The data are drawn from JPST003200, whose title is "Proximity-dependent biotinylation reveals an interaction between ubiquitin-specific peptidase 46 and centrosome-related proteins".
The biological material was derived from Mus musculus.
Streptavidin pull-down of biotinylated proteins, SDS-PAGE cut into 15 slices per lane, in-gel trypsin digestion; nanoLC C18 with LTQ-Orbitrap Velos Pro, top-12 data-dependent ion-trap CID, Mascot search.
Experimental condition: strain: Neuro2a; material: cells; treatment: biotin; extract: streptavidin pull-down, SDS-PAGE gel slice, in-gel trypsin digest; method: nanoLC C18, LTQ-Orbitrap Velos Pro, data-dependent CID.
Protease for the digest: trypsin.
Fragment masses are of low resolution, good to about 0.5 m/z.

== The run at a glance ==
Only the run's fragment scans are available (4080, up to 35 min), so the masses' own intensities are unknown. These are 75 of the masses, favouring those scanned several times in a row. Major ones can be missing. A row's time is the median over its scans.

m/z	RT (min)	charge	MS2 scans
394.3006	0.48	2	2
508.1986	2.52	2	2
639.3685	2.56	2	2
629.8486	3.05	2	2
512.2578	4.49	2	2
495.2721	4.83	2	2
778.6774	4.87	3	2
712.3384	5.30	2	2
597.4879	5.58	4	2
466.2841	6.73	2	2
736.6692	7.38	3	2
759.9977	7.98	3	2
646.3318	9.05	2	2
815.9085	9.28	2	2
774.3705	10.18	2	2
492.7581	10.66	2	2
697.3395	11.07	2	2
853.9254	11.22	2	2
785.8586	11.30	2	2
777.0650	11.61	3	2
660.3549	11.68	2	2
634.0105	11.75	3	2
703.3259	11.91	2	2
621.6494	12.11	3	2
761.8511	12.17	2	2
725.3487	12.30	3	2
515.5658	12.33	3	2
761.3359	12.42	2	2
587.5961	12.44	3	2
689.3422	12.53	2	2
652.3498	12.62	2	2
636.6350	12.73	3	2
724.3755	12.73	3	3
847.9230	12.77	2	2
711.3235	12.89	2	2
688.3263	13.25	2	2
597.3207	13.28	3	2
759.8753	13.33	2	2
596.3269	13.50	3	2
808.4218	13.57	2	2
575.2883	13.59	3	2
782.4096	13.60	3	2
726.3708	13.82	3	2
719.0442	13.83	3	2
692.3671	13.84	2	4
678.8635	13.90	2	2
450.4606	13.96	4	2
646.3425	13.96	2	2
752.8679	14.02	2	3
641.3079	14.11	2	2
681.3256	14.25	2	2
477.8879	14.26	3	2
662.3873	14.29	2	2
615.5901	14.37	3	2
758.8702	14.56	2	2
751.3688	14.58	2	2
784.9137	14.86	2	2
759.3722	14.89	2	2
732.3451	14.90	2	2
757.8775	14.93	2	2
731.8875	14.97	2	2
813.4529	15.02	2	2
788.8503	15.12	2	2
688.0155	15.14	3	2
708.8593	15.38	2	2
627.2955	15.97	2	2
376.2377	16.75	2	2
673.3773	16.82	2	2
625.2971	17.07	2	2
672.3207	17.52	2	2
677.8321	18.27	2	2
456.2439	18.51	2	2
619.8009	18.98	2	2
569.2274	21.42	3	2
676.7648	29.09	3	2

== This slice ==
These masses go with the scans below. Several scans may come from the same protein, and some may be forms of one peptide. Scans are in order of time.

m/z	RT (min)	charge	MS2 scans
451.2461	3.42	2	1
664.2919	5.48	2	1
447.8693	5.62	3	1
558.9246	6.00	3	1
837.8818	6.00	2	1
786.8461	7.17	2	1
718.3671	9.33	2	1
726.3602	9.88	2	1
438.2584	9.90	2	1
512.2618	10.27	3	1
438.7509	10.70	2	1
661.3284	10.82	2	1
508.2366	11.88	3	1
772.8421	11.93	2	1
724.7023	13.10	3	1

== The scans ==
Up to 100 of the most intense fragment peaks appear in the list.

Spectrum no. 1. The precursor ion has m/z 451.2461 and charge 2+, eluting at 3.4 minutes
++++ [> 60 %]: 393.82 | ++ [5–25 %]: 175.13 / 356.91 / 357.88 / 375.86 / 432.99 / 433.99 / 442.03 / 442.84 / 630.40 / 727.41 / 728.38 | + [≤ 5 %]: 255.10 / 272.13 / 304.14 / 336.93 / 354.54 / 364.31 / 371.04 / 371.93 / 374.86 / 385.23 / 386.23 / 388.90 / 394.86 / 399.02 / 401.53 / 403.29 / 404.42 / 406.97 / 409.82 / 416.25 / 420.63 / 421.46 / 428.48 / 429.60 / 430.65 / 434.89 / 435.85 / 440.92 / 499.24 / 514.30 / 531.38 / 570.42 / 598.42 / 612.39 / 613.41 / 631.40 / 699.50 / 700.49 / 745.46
Shortlist:
1) SSEVARPR: fairly confident, 95%
From: Uncharacterized protein (D130079A08Rik, Q8BNC5)
Assigned peaks: 428.48 -> y3; 598.42 -> y5; 304.14 -> b3; 403.29 -> b4; 630.40 -> b6; 255.10 -> y2-NH3; 385.23 -> b4-H2O; 612.39 -> b6-H2O; 727.41 -> b7 or y6; 386.23 -> b4-H2O iso1; 631.40 -> b6 iso1

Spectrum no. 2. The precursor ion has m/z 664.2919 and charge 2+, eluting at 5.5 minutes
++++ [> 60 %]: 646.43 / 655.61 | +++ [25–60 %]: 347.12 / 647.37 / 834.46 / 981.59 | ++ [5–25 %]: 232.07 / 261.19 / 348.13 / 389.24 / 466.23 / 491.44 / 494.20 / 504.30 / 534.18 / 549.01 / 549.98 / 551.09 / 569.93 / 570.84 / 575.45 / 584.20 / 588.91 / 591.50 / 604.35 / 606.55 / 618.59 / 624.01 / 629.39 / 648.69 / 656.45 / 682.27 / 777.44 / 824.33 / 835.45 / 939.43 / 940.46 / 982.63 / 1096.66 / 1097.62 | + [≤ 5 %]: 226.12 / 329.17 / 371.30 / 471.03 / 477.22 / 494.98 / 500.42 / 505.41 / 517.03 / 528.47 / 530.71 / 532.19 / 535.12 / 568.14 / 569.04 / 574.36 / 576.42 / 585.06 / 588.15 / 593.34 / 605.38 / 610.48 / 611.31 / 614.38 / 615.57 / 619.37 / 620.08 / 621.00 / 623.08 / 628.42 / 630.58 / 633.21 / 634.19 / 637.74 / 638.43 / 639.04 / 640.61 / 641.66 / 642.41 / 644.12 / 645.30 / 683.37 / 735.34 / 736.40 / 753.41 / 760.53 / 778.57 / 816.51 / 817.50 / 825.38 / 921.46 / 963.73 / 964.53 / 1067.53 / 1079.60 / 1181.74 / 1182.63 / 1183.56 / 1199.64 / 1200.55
Shortlist:
1) C[+57.0215]ADFGMAADKNK: confident, 99%
From: Propionyl-CoA carboxylase beta chain, mitochondrial (Pccb, Q99MN9)
Assigned peaks: 261.19 -> y2; 504.30 -> y4; 575.45 -> y5; 646.43 -> y6; 777.44 -> y7; 834.46 -> y8; 981.59 -> y9; 491.44 -> y9(2+); 1096.66 -> y10; 549.01 -> y10(2+); 232.07 -> b2; 347.12 -> b3; 494.20 -> b4; 551.09 -> b5; 682.27 -> b6; 753.41 -> b7; 824.33 -> b8; 939.43 -> b9; 1067.53 -> b10; 371.30 -> y3-H2O; 628.42 -> y6-H2O; 629.39 -> y6-NH3; 816.51 -> y8-H2O; 329.17 -> b3-H2O; 735.34 -> b7-H2O; 921.46 -> b9-H2O; 466.23 -> a4; 389.24 -> y3 or y7(2+); 655.61 -> prec-H2O(2+); 505.41 -> y4 iso1; 576.42 -> y5 iso1; 630.58 -> y6-NH3 iso1; 647.37 -> y6 iso1; 683.37 -> b6 iso1; 778.57 -> y7 iso1; 825.38 -> b8 iso1; 835.45 -> y8 iso1; 940.46 -> b9 iso1; 982.63 -> y9 iso1; 1097.62 -> y10 iso1

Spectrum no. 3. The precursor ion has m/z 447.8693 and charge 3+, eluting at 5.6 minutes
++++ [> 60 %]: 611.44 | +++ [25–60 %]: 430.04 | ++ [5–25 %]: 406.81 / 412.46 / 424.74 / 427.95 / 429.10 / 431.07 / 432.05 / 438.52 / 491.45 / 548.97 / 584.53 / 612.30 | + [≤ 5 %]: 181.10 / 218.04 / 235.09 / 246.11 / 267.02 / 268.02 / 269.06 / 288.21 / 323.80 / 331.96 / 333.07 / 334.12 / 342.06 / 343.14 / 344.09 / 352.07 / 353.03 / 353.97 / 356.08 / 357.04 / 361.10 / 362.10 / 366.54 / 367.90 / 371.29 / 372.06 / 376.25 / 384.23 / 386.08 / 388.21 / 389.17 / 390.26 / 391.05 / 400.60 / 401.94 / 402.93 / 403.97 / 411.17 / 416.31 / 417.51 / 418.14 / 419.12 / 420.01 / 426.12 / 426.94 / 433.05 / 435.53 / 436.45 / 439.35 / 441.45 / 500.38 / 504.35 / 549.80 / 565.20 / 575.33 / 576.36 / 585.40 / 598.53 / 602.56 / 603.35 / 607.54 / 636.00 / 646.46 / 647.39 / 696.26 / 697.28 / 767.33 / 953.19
Relative to scan 2, this peptide measures about 14.02 Da heavier. Recurring here: that scan's y4, y5, y6, y9(2+) and y10(2+). Moved by the same mass: scan 2's b3 to 361.10, b5 to 565.20, b6 to 696.26.
Shortlist:
1) C[+71.0371]ADFGMAADKNK: fairly confident, 90%
From: Propionyl-CoA carboxylase beta chain, mitochondrial (Pccb, Q99MN9)
Assigned peaks: 504.35 -> y4; 575.33 -> y5; 646.46 -> y6; 323.80 -> y6(2+); 491.45 -> y9(2+); 548.97 -> y10(2+); 584.53 -> y11(2+); 361.10 -> b3; 565.20 -> b5; 696.26 -> b6; 343.14 -> b3-H2O; 218.04 -> a2; 576.36 -> y5 iso1; 647.39 -> y6 iso1; 697.28 -> b6 iso1

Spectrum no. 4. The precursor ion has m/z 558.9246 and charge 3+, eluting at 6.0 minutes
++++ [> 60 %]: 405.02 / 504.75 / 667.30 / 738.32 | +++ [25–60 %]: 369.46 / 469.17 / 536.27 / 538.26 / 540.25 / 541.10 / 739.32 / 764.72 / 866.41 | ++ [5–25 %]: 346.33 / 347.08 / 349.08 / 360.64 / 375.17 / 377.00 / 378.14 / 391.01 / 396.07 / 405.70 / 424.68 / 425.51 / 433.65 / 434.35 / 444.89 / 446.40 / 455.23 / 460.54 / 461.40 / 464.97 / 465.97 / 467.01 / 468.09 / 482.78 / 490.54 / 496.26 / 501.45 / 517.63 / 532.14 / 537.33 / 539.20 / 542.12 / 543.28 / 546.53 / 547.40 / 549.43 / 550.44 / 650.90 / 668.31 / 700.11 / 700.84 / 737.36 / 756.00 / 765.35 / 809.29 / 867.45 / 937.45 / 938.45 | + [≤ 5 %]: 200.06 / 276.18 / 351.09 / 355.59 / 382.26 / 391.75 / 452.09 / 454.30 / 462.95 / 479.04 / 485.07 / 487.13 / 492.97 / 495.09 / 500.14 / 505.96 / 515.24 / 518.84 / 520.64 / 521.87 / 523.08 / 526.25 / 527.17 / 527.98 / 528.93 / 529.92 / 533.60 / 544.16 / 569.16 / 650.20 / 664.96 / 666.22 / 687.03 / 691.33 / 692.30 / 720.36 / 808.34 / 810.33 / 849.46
Shortlist:
1) GHQDVEAAQ[+0.9840]AEYVEK: fairly confident, 90%
From: Propionyl-CoA carboxylase beta chain, mitochondrial (Pccb, Q99MN9)
Assigned peaks: 276.18 -> y2; 375.17 -> y3; 538.26 -> y4; 667.30 -> y5; 738.32 -> y6; 434.35 -> y7(2+); 809.29 -> y14(2+); 540.25 -> y14(3+); 666.22 -> b6; 737.36 -> b7; 369.46 -> b7(2+); 808.34 -> b8; 405.02 -> b8(2+); 937.45 -> b9; 469.17 -> b9(2+); 504.75 -> b10(2+); 650.90 -> b12(2+); 764.72 -> b14(2+); 539.20 -> y4 iso1; 668.31 -> y5 iso1; 739.32 -> y6 iso1

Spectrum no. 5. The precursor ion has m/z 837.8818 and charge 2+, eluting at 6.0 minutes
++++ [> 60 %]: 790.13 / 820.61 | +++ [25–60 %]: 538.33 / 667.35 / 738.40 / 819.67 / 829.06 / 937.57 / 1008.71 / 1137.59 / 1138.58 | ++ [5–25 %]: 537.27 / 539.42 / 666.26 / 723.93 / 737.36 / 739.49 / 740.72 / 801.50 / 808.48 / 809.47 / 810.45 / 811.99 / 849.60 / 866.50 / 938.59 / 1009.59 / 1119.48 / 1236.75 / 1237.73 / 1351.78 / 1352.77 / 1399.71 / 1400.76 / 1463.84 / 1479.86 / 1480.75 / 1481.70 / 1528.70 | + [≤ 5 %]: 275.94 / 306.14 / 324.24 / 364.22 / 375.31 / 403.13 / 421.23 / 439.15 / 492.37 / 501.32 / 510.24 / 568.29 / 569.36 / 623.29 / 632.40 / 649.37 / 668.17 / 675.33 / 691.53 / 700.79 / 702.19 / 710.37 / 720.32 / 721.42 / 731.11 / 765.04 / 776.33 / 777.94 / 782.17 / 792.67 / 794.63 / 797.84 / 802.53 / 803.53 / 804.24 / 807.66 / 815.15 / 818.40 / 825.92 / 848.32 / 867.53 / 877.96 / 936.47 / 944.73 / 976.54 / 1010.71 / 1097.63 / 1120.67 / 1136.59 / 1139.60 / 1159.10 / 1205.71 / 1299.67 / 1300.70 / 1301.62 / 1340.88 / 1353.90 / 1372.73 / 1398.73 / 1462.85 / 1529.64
The same neutral mass as scan 4, at another charge and at about the same time. Shared peaks include scan 4's b7, b8, b9, y3, y4, y5, y6 and y14(2+).
Shortlist:
1) GHQDVEAAQ[+0.9840]AEYVEK: fairly confident, 95%
From: Propionyl-CoA carboxylase beta chain, mitochondrial (Pccb, Q99MN9)
Assigned peaks: 375.31 -> y3; 538.33 -> y4; 667.35 -> y5; 738.40 -> y6; 1009.59 -> y9; 1138.58 -> y10; 1352.77 -> y12; 1480.75 -> y13; 809.47 -> y14(2+); 537.27 -> b5; 737.36 -> b7; 808.48 -> b8; 937.57 -> b9; 1008.71 -> b10; 1137.59 -> b11; 1300.70 -> b12; 1399.71 -> b13; 1528.70 -> b14; 721.42 -> y6-NH3; 1462.85 -> y13-H2O; 306.14 -> b3-NH3; 421.23 -> b4-NH3; 1119.48 -> b11-H2O; 829.06 -> prec-H2O(2+); 539.42 -> y4 iso1; 668.17 -> y5 iso1; 739.49 -> y6 iso1; 1010.71 -> y9 iso1; 1139.60 -> y10 iso1; 1353.90 -> y12 iso1; 1400.76 -> b13 iso1; 1481.70 -> y13 iso1; 1529.64 -> b14 iso1

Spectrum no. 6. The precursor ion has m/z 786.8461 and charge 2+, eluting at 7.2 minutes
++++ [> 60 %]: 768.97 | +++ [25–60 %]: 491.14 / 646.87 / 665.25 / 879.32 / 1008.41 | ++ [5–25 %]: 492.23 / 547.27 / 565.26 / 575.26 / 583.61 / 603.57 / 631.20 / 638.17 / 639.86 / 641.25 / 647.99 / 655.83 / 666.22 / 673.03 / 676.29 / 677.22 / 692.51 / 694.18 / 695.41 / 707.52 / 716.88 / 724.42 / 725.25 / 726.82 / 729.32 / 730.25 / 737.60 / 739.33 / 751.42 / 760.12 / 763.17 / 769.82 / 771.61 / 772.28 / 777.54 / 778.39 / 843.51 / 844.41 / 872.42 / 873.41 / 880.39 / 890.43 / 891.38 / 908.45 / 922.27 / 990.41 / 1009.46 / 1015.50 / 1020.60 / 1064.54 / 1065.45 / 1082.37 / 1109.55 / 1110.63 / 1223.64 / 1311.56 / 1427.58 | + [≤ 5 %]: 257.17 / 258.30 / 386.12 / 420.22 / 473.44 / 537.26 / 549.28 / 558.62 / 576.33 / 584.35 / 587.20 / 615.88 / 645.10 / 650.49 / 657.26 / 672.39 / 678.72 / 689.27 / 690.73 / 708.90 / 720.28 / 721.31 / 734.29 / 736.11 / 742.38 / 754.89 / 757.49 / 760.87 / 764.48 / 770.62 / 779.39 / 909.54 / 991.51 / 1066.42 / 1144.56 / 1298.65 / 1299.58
Shortlist:
1) DFSNTETLC[+71.0371]SEQK: fairly confident, 90%
From: Ubiquitin carboxyl-terminal hydrolase 46 (Usp46, P62069)
Assigned peaks: 491.14 -> y4; 665.25 -> y5; 879.32 -> y7; 1008.41 -> y8; 1109.55 -> y9; 1223.64 -> y10; 655.83 -> y11(2+); 729.32 -> y12(2+); 565.26 -> b5; 694.18 -> b6; 908.45 -> b8; 1082.37 -> b9; 1298.65 -> b11; 257.17 -> y2-H2O; 386.12 -> y3-H2O; 990.41 -> y8-H2O; 646.87 -> y11-H2O(2+); 547.27 -> b5-H2O; 676.29 -> b6-H2O; 890.43 -> b8-H2O; 1064.54 -> b9-H2O; 1065.45 -> b9-NH3; 537.26 -> a5; 492.23 -> y4 iso1; 666.22 -> y5 iso1; 880.39 -> y7 iso1; 909.54 -> b8 iso1; 1009.46 -> y8 iso1; 1066.42 -> b9-NH3 iso1

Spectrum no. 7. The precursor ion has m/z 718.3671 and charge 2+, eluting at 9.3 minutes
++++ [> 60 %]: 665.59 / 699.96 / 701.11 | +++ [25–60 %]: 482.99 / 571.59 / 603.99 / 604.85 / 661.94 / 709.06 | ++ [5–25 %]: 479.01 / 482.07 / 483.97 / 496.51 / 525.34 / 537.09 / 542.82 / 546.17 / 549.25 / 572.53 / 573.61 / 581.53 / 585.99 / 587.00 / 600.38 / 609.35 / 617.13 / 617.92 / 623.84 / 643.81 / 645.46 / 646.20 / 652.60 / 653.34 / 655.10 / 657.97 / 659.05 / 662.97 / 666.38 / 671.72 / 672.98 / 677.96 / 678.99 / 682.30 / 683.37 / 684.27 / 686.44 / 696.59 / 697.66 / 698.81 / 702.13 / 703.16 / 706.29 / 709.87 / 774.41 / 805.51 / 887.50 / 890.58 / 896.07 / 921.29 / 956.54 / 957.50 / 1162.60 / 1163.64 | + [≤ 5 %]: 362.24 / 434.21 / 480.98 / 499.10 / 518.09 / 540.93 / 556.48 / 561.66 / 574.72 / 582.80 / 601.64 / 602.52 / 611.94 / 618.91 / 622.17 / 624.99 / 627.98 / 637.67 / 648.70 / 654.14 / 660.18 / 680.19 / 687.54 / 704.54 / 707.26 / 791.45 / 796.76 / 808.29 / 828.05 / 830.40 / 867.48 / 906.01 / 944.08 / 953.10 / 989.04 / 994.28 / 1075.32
Shortlist:
1) IC[+57.0215]C[+57.0215]DLEVLASKK: fairly confident, 90%
From: Propionyl-CoA carboxylase beta chain, mitochondrial (Pccb, Q99MN9)
Assigned peaks: 362.24 -> y3; 645.46 -> y6; 887.50 -> y8; 1162.60 -> y10; 661.94 -> y11(2+); 434.21 -> b3; 549.25 -> b4; 791.45 -> b6; 1163.64 -> y10 iso1

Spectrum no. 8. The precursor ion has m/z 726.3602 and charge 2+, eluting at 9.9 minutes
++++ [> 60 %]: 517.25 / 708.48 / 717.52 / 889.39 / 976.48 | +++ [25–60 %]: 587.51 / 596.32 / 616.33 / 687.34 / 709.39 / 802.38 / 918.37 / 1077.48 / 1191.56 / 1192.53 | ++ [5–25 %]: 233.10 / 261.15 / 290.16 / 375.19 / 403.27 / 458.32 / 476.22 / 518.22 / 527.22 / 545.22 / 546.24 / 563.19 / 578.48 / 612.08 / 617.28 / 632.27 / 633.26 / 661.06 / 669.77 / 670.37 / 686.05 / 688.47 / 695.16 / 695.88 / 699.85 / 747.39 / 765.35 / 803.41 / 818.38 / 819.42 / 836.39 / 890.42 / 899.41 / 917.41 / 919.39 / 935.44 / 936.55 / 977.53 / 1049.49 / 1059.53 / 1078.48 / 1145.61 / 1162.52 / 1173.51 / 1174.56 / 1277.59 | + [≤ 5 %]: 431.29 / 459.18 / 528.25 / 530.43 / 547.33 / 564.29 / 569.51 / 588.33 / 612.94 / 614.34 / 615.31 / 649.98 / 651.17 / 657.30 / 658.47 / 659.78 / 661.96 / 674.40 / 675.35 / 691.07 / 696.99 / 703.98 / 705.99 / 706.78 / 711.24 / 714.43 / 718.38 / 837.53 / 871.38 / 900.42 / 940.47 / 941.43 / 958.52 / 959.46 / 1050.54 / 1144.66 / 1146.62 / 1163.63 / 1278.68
Shortlist:
1) LFNTSSDAVNLDR: confident, 99%
From: Ubiquitin carboxyl-terminal hydrolase 46 (Usp46, P62069)
Assigned peaks: 290.16 -> y2; 403.27 -> y3; 517.25 -> y4; 616.33 -> y5; 687.34 -> y6; 802.38 -> y7; 889.39 -> y8; 976.48 -> y9; 1077.48 -> y10; 1191.56 -> y11; 596.32 -> y11(2+); 669.77 -> y12(2+); 261.15 -> b2; 375.19 -> b3; 476.22 -> b4; 563.19 -> b5; 765.35 -> b7; 836.39 -> b8; 935.44 -> b9; 1049.49 -> b10; 1162.52 -> b11; 1277.59 -> b12; 670.37 -> y6-NH3; 871.38 -> y8-H2O; 958.52 -> y9-H2O; 1059.53 -> y10-H2O; 1173.51 -> y11-H2O; 1174.56 -> y11-NH3; 458.32 -> b4-H2O; 545.22 -> b5-H2O; 632.27 -> b6-H2O; 747.39 -> b7-H2O; 818.38 -> b8-H2O; 819.42 -> b8-NH3; 917.41 -> b9-H2O; 918.37 -> b9-NH3; 1145.61 -> b11-NH3; 233.10 -> a2; 717.52 -> prec-H2O(2+); 518.22 -> y4 iso1; 564.29 -> b5 iso1; 617.28 -> y5 iso1; 688.47 -> y6 iso1; 803.41 -> y7 iso1; 837.53 -> b8 iso1; 890.42 -> y8 iso1; 919.39 -> b9-NH3 iso1; 936.55 -> b9 iso1; 977.53 -> y9 iso1; 1050.54 -> b10 iso1; 1078.48 -> y10 iso1; 1146.62 -> b11-NH3 iso1; 1163.63 -> b11 iso1; 1192.53 -> y11 iso1; 1278.68 -> b12 iso1

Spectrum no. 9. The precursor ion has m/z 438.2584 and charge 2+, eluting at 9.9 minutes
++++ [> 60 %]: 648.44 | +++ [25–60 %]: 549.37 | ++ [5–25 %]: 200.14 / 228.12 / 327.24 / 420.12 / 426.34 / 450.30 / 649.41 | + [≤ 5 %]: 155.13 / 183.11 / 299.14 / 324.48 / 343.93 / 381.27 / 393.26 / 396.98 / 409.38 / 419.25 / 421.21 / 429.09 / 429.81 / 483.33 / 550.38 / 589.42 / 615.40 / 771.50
Shortlist:
1) NIVVGFAR: confident, 99%
From: Propionyl-CoA carboxylase beta chain, mitochondrial (Pccb, Q99MN9)
Assigned peaks: 393.26 -> y3; 450.30 -> y4; 549.37 -> y5; 648.44 -> y6; 228.12 -> b2; 327.24 -> b3; 426.34 -> b4; 483.33 -> b5; 200.14 -> a2; 550.38 -> y5 iso1; 649.41 -> y6 iso1

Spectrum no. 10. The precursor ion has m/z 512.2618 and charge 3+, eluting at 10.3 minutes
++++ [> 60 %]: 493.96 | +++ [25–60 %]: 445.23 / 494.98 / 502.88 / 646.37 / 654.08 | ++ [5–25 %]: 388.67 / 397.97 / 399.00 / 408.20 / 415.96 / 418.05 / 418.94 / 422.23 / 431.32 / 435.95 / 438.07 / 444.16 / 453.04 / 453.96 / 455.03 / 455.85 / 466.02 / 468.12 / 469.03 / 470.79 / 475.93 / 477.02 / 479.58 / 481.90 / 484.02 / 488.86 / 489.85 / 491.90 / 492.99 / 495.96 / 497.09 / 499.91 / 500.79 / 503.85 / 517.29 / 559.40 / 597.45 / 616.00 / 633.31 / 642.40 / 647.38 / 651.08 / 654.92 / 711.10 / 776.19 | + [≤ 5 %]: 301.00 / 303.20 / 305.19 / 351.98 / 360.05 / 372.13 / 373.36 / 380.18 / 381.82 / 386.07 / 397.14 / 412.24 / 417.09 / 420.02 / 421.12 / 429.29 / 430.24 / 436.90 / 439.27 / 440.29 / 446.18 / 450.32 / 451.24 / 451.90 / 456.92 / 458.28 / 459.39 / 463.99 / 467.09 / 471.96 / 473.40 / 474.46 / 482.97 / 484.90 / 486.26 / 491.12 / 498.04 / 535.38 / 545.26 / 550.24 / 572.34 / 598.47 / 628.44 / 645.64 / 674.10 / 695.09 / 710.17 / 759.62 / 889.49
Shortlist:
1) ARIC[+57.0215]C[+57.0215]DLEVLASK: confident, 99%
From: Propionyl-CoA carboxylase beta chain, mitochondrial (Pccb, Q99MN9)
Assigned peaks: 418.05 -> y4; 646.37 -> y6; 654.08 -> y11(2+); 776.19 -> b6; 388.67 -> b6(2+); 445.23 -> b7(2+); 559.40 -> b9(2+); 616.00 -> b10(2+); 647.38 -> y6 iso1

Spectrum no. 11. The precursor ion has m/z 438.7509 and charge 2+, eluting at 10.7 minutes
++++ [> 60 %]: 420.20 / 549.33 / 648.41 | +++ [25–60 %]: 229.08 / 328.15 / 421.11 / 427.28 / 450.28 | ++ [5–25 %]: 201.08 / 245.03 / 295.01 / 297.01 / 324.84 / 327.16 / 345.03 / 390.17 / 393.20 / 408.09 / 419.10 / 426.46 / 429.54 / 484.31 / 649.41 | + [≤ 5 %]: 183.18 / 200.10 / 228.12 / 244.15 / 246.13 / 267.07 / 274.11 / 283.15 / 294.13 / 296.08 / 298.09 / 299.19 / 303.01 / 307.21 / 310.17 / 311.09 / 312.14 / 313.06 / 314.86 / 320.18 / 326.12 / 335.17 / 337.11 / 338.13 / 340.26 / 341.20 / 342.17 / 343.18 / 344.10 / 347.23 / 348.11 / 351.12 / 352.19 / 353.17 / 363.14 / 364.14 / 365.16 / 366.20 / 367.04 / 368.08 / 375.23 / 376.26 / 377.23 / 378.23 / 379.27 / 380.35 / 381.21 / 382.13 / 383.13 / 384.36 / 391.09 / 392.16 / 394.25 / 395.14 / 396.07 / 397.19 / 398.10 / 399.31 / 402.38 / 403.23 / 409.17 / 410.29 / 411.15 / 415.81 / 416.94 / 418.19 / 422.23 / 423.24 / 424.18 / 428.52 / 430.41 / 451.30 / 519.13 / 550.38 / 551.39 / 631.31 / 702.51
Against scan 9, this peptide measures about 0.99 Da heavier. The peaks in common include scan 9's y3, y4, y5 and y6.
Shortlist:
1) N[+0.9840]IVVGFAR: confident, 98%
From: Propionyl-CoA carboxylase beta chain, mitochondrial (Pccb, Q99MN9)
Assigned peaks: 246.13 -> y2; 393.20 -> y3; 450.28 -> y4; 549.33 -> y5; 648.41 -> y6; 324.84 -> y6(2+); 229.08 -> b2; 328.15 -> b3; 427.28 -> b4; 484.31 -> b5; 631.31 -> b6; 228.12 -> y2-H2O; 376.26 -> y3-NH3; 201.08 -> a2; 429.54 -> prec-H2O(2+); 394.25 -> y3 iso1; 451.30 -> y4 iso1; 550.38 -> y5 iso1; 649.41 -> y6 iso1

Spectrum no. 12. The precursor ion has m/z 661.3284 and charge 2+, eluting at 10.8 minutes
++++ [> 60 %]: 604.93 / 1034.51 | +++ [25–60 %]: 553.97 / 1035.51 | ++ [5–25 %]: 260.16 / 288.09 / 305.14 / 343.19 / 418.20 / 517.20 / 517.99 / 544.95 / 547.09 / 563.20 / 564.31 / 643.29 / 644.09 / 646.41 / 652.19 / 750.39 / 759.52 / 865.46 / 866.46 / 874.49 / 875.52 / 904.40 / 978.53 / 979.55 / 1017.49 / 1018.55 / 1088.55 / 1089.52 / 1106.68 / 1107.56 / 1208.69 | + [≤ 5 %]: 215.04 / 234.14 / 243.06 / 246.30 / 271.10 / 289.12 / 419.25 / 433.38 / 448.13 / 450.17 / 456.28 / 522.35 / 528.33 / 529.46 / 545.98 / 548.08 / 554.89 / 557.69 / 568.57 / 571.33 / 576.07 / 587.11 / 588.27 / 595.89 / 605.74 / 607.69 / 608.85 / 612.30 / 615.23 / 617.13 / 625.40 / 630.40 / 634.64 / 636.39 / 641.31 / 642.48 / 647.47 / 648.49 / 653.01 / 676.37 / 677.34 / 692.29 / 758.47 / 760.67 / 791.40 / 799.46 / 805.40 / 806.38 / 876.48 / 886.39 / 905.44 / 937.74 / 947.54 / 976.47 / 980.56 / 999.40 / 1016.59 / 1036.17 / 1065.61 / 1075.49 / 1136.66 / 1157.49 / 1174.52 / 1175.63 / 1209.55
Compared with scan 10, the neutral mass is about 213.12 Da lighter. The peaks in common include scan 10's y4 and y6. Moved by the same mass: scan 10's b6 to 563.20 (b4 here).
Shortlist:
1) IC[+71.0371]C[+57.0215]DLEVLASK: fairly confident, 90%
From: Propionyl-CoA carboxylase beta chain, mitochondrial (Pccb, Q99MN9)
Assigned peaks: 234.14 -> y2; 305.14 -> y3; 418.20 -> y4; 517.20 -> y5; 646.41 -> y6; 759.52 -> y7; 874.49 -> y8; 1034.51 -> y9; 1208.69 -> y10; 604.93 -> y10(2+); 288.09 -> b2; 448.13 -> b3; 563.20 -> b4; 676.37 -> b5; 805.40 -> b6; 904.40 -> b7; 1017.49 -> b8; 1088.55 -> b9; 1157.49 -> b10-H2O; 260.16 -> a2; 652.19 -> prec-H2O(2+); 419.25 -> y4 iso1; 647.47 -> y6 iso1; 760.67 -> y7 iso1; 806.38 -> b6 iso1; 875.52 -> y8 iso1; 905.44 -> b7 iso1; 1018.55 -> b8 iso1; 1035.51 -> y9 iso1; 1089.52 -> b9 iso1; 1209.55 -> y10 iso1

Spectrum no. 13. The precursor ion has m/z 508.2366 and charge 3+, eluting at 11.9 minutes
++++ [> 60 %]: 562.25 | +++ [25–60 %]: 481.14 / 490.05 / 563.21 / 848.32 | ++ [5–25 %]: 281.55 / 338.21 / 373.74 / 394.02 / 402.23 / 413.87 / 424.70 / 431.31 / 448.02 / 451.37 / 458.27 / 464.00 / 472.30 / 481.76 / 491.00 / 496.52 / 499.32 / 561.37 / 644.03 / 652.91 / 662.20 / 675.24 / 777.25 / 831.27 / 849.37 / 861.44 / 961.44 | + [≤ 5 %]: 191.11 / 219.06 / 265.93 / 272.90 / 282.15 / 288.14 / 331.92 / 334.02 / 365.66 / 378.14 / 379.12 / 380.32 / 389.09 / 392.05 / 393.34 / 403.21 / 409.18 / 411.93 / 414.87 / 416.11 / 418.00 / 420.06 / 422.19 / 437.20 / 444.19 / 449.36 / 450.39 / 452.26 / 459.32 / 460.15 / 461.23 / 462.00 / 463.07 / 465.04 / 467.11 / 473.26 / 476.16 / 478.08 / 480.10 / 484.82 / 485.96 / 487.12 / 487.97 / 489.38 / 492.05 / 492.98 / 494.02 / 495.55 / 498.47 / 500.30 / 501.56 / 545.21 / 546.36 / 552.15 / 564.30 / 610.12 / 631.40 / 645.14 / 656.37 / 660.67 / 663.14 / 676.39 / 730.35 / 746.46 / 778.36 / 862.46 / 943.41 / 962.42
Shortlist:
1) AFDNDVDALC[+57.0215]NLR: confident, 99%
From: Propionyl-CoA carboxylase beta chain, mitochondrial (Pccb, Q99MN9)
Assigned peaks: 288.14 -> y2; 402.23 -> y3; 562.25 -> y4; 281.55 -> y4(2+); 338.21 -> y5(2+); 746.46 -> y6; 373.74 -> y6(2+); 861.44 -> y7; 431.31 -> y7(2+); 652.91 -> y11(2+); 219.06 -> b2; 334.02 -> b3; 662.20 -> b6; 777.25 -> b7; 389.09 -> b7(2+); 848.32 -> b8; 424.70 -> b8(2+); 961.44 -> b9; 561.37 -> b10(2+); 481.14 -> b9(2+) or y8(2+); 675.24 -> y5 or b12(2+); 403.21 -> y3 iso1; 663.14 -> b6 iso1; 778.36 -> b7 iso1; 849.37 -> b8 iso1; 862.46 -> y7 iso1; 962.42 -> b9 iso1

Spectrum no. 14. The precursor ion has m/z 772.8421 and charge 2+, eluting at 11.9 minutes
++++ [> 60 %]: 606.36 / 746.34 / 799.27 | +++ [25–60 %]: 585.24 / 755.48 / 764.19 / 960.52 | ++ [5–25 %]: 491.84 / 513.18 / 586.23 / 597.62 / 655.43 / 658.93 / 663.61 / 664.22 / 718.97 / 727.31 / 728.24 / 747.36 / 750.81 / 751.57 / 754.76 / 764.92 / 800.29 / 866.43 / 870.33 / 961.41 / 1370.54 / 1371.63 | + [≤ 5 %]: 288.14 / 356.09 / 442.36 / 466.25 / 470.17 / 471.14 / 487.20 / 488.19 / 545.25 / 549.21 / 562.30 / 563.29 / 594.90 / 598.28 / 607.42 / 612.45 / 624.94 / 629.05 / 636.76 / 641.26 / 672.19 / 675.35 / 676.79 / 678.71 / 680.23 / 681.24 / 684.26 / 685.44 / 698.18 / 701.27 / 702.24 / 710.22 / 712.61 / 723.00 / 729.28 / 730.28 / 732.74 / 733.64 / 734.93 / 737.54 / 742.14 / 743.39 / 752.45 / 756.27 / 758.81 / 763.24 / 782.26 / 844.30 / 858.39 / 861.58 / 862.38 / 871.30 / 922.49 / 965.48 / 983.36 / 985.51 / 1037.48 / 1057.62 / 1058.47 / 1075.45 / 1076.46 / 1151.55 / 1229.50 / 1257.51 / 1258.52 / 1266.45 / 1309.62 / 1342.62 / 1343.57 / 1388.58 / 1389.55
Relative to scan 13, the neutral mass is about 21.98 Da heavier. The peaks in common include scan 13's y2, y4 and y6. Shifted by that mass: scan 13's b3 to 356.09, b6 to 684.26, b7 to 799.27, b8 to 870.33, b9 to 983.36.
Shortlist:
1) AFDNDVDALC[+57.0215]NLR + a sodium ion in place of a proton (+21.982 Da) (site open): fairly confident, 90%
From: Propionyl-CoA carboxylase beta chain, mitochondrial (Pccb, Q99MN9)
Assigned peaks: 288.14 -> y2; 562.30 -> y4; 675.35 -> y5; 746.34 -> y6; 960.52 -> y8; 1075.45 -> y9; 356.09 -> b3; 470.17 -> b4; 585.24 -> b5; 684.26 -> b6; 799.27 -> b7; 870.33 -> b8; 983.36 -> b9; 1257.51 -> b11; 1370.54 -> b12; 545.25 -> y4-NH3; 1309.62 -> y11-NH3; 782.26 -> b7-NH3; 965.48 -> b9-H2O; 764.19 -> prec-H2O(2+); 586.23 -> b5 iso1; 747.36 -> y6 iso1; 800.29 -> b7 iso1; 871.30 -> b8 iso1; 961.41 -> y8 iso1; 1076.46 -> y9 iso1; 1258.52 -> b11 iso1; 1371.63 -> b12 iso1

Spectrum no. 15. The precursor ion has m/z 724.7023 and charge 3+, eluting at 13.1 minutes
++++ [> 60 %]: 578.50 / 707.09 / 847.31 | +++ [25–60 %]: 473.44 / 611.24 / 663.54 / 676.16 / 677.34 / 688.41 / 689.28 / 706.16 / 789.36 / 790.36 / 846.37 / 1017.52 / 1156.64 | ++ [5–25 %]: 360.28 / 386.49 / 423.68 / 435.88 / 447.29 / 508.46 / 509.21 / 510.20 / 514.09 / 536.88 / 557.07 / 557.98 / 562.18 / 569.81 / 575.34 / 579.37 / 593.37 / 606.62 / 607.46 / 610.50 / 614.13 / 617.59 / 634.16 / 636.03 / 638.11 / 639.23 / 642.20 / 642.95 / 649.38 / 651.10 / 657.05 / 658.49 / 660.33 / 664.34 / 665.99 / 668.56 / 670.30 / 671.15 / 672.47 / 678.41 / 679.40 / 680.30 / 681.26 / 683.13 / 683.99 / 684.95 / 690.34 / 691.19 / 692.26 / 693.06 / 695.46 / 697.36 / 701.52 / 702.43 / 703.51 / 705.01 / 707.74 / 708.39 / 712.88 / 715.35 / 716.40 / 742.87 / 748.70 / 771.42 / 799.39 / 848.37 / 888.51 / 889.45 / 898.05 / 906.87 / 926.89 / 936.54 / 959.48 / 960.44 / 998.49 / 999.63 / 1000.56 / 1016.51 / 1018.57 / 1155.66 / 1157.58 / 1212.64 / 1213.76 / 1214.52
Shortlist:
1) IM[+15.9949]DQAITVGAPVIGLN[+0.9840]DSGGAR: fairly confident, 95%
From: Propionyl-CoA carboxylase beta chain, mitochondrial (Pccb, Q99MN9)
Assigned peaks: 360.28 -> y4; 447.29 -> y5; 562.18 -> y6; 677.34 -> y7; 790.36 -> y8; 847.31 -> y9; 960.44 -> y10; 1156.64 -> y12; 642.95 -> y14(2+); 742.87 -> y16(2+); 799.39 -> y17(2+); 575.34 -> b5; 688.41 -> b6; 789.36 -> b7; 888.51 -> b8; 1016.51 -> b10; 1212.64 -> b12; 663.54 -> b13(2+); 906.87 -> b18(2+); 999.63 -> b21(2+); 569.81 -> y12-H2O(2+); 670.30 -> b6-H2O; 771.42 -> b7-H2O; 998.49 -> b10-H2O; 660.33 -> a6 or y7-NH3; 678.41 -> y7 iso1; 848.37 -> y9 iso1; 1157.58 -> y12 iso1

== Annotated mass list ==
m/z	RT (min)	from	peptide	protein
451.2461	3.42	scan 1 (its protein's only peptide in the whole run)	SSEVARPR	Uncharacterized protein (Q8BNC5) (rests on one peptide)
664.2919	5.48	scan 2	C[+57.0215]ADFGMAADKNK	Pccb
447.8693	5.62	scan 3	C[+71.0371]ADFGMAADKNK	Pccb
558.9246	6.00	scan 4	GHQDVEAAQ[+0.9840]AEYVEK	Pccb
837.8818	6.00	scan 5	GHQDVEAAQ[+0.9840]AEYVEK	Pccb
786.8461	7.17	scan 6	DFSNTETLC[+71.0371]SEQK	Usp46
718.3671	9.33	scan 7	IC[+57.0215]C[+57.0215]DLEVLASKK	Pccb
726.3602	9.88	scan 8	LFNTSSDAVNLDR	Usp46
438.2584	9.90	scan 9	NIVVGFAR	Pccb
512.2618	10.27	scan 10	ARIC[+57.0215]C[+57.0215]DLEVLASK	Pccb
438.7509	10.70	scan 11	N[+0.9840]IVVGFAR	Pccb
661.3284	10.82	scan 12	IC[+71.0371]C[+57.0215]DLEVLASK	Pccb
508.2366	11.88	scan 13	AFDNDVDALC[+57.0215]NLR	Pccb
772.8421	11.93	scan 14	AFDNDVDALC[+57.0215]NLR, carrying a sodium ion in place of a proton (+21.982 Da) at an undetermined site	Pccb
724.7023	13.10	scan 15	IM[+15.9949]DQAITVGAPVIGLN[+0.9840]DSGGAR	Pccb

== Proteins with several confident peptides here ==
- Scans 2, 3, 4, 5, 7, 9, 10, 11, 12, 13, 14 and 15: 8 peptides of Propionyl-CoA carboxylase beta chain, mitochondrial (Pccb, Q99MN9). These scans cover residues 92-103, 146-167, 262-274, 341-348, 477-491 and 515-528 of its 541 residues.
- Scans 6 and 8: 2 peptides of Ubiquitin carboxyl-terminal hydrolase 46 (Usp46, P62069). These scans cover residues 214-226 and 282-294 of its 366 residues.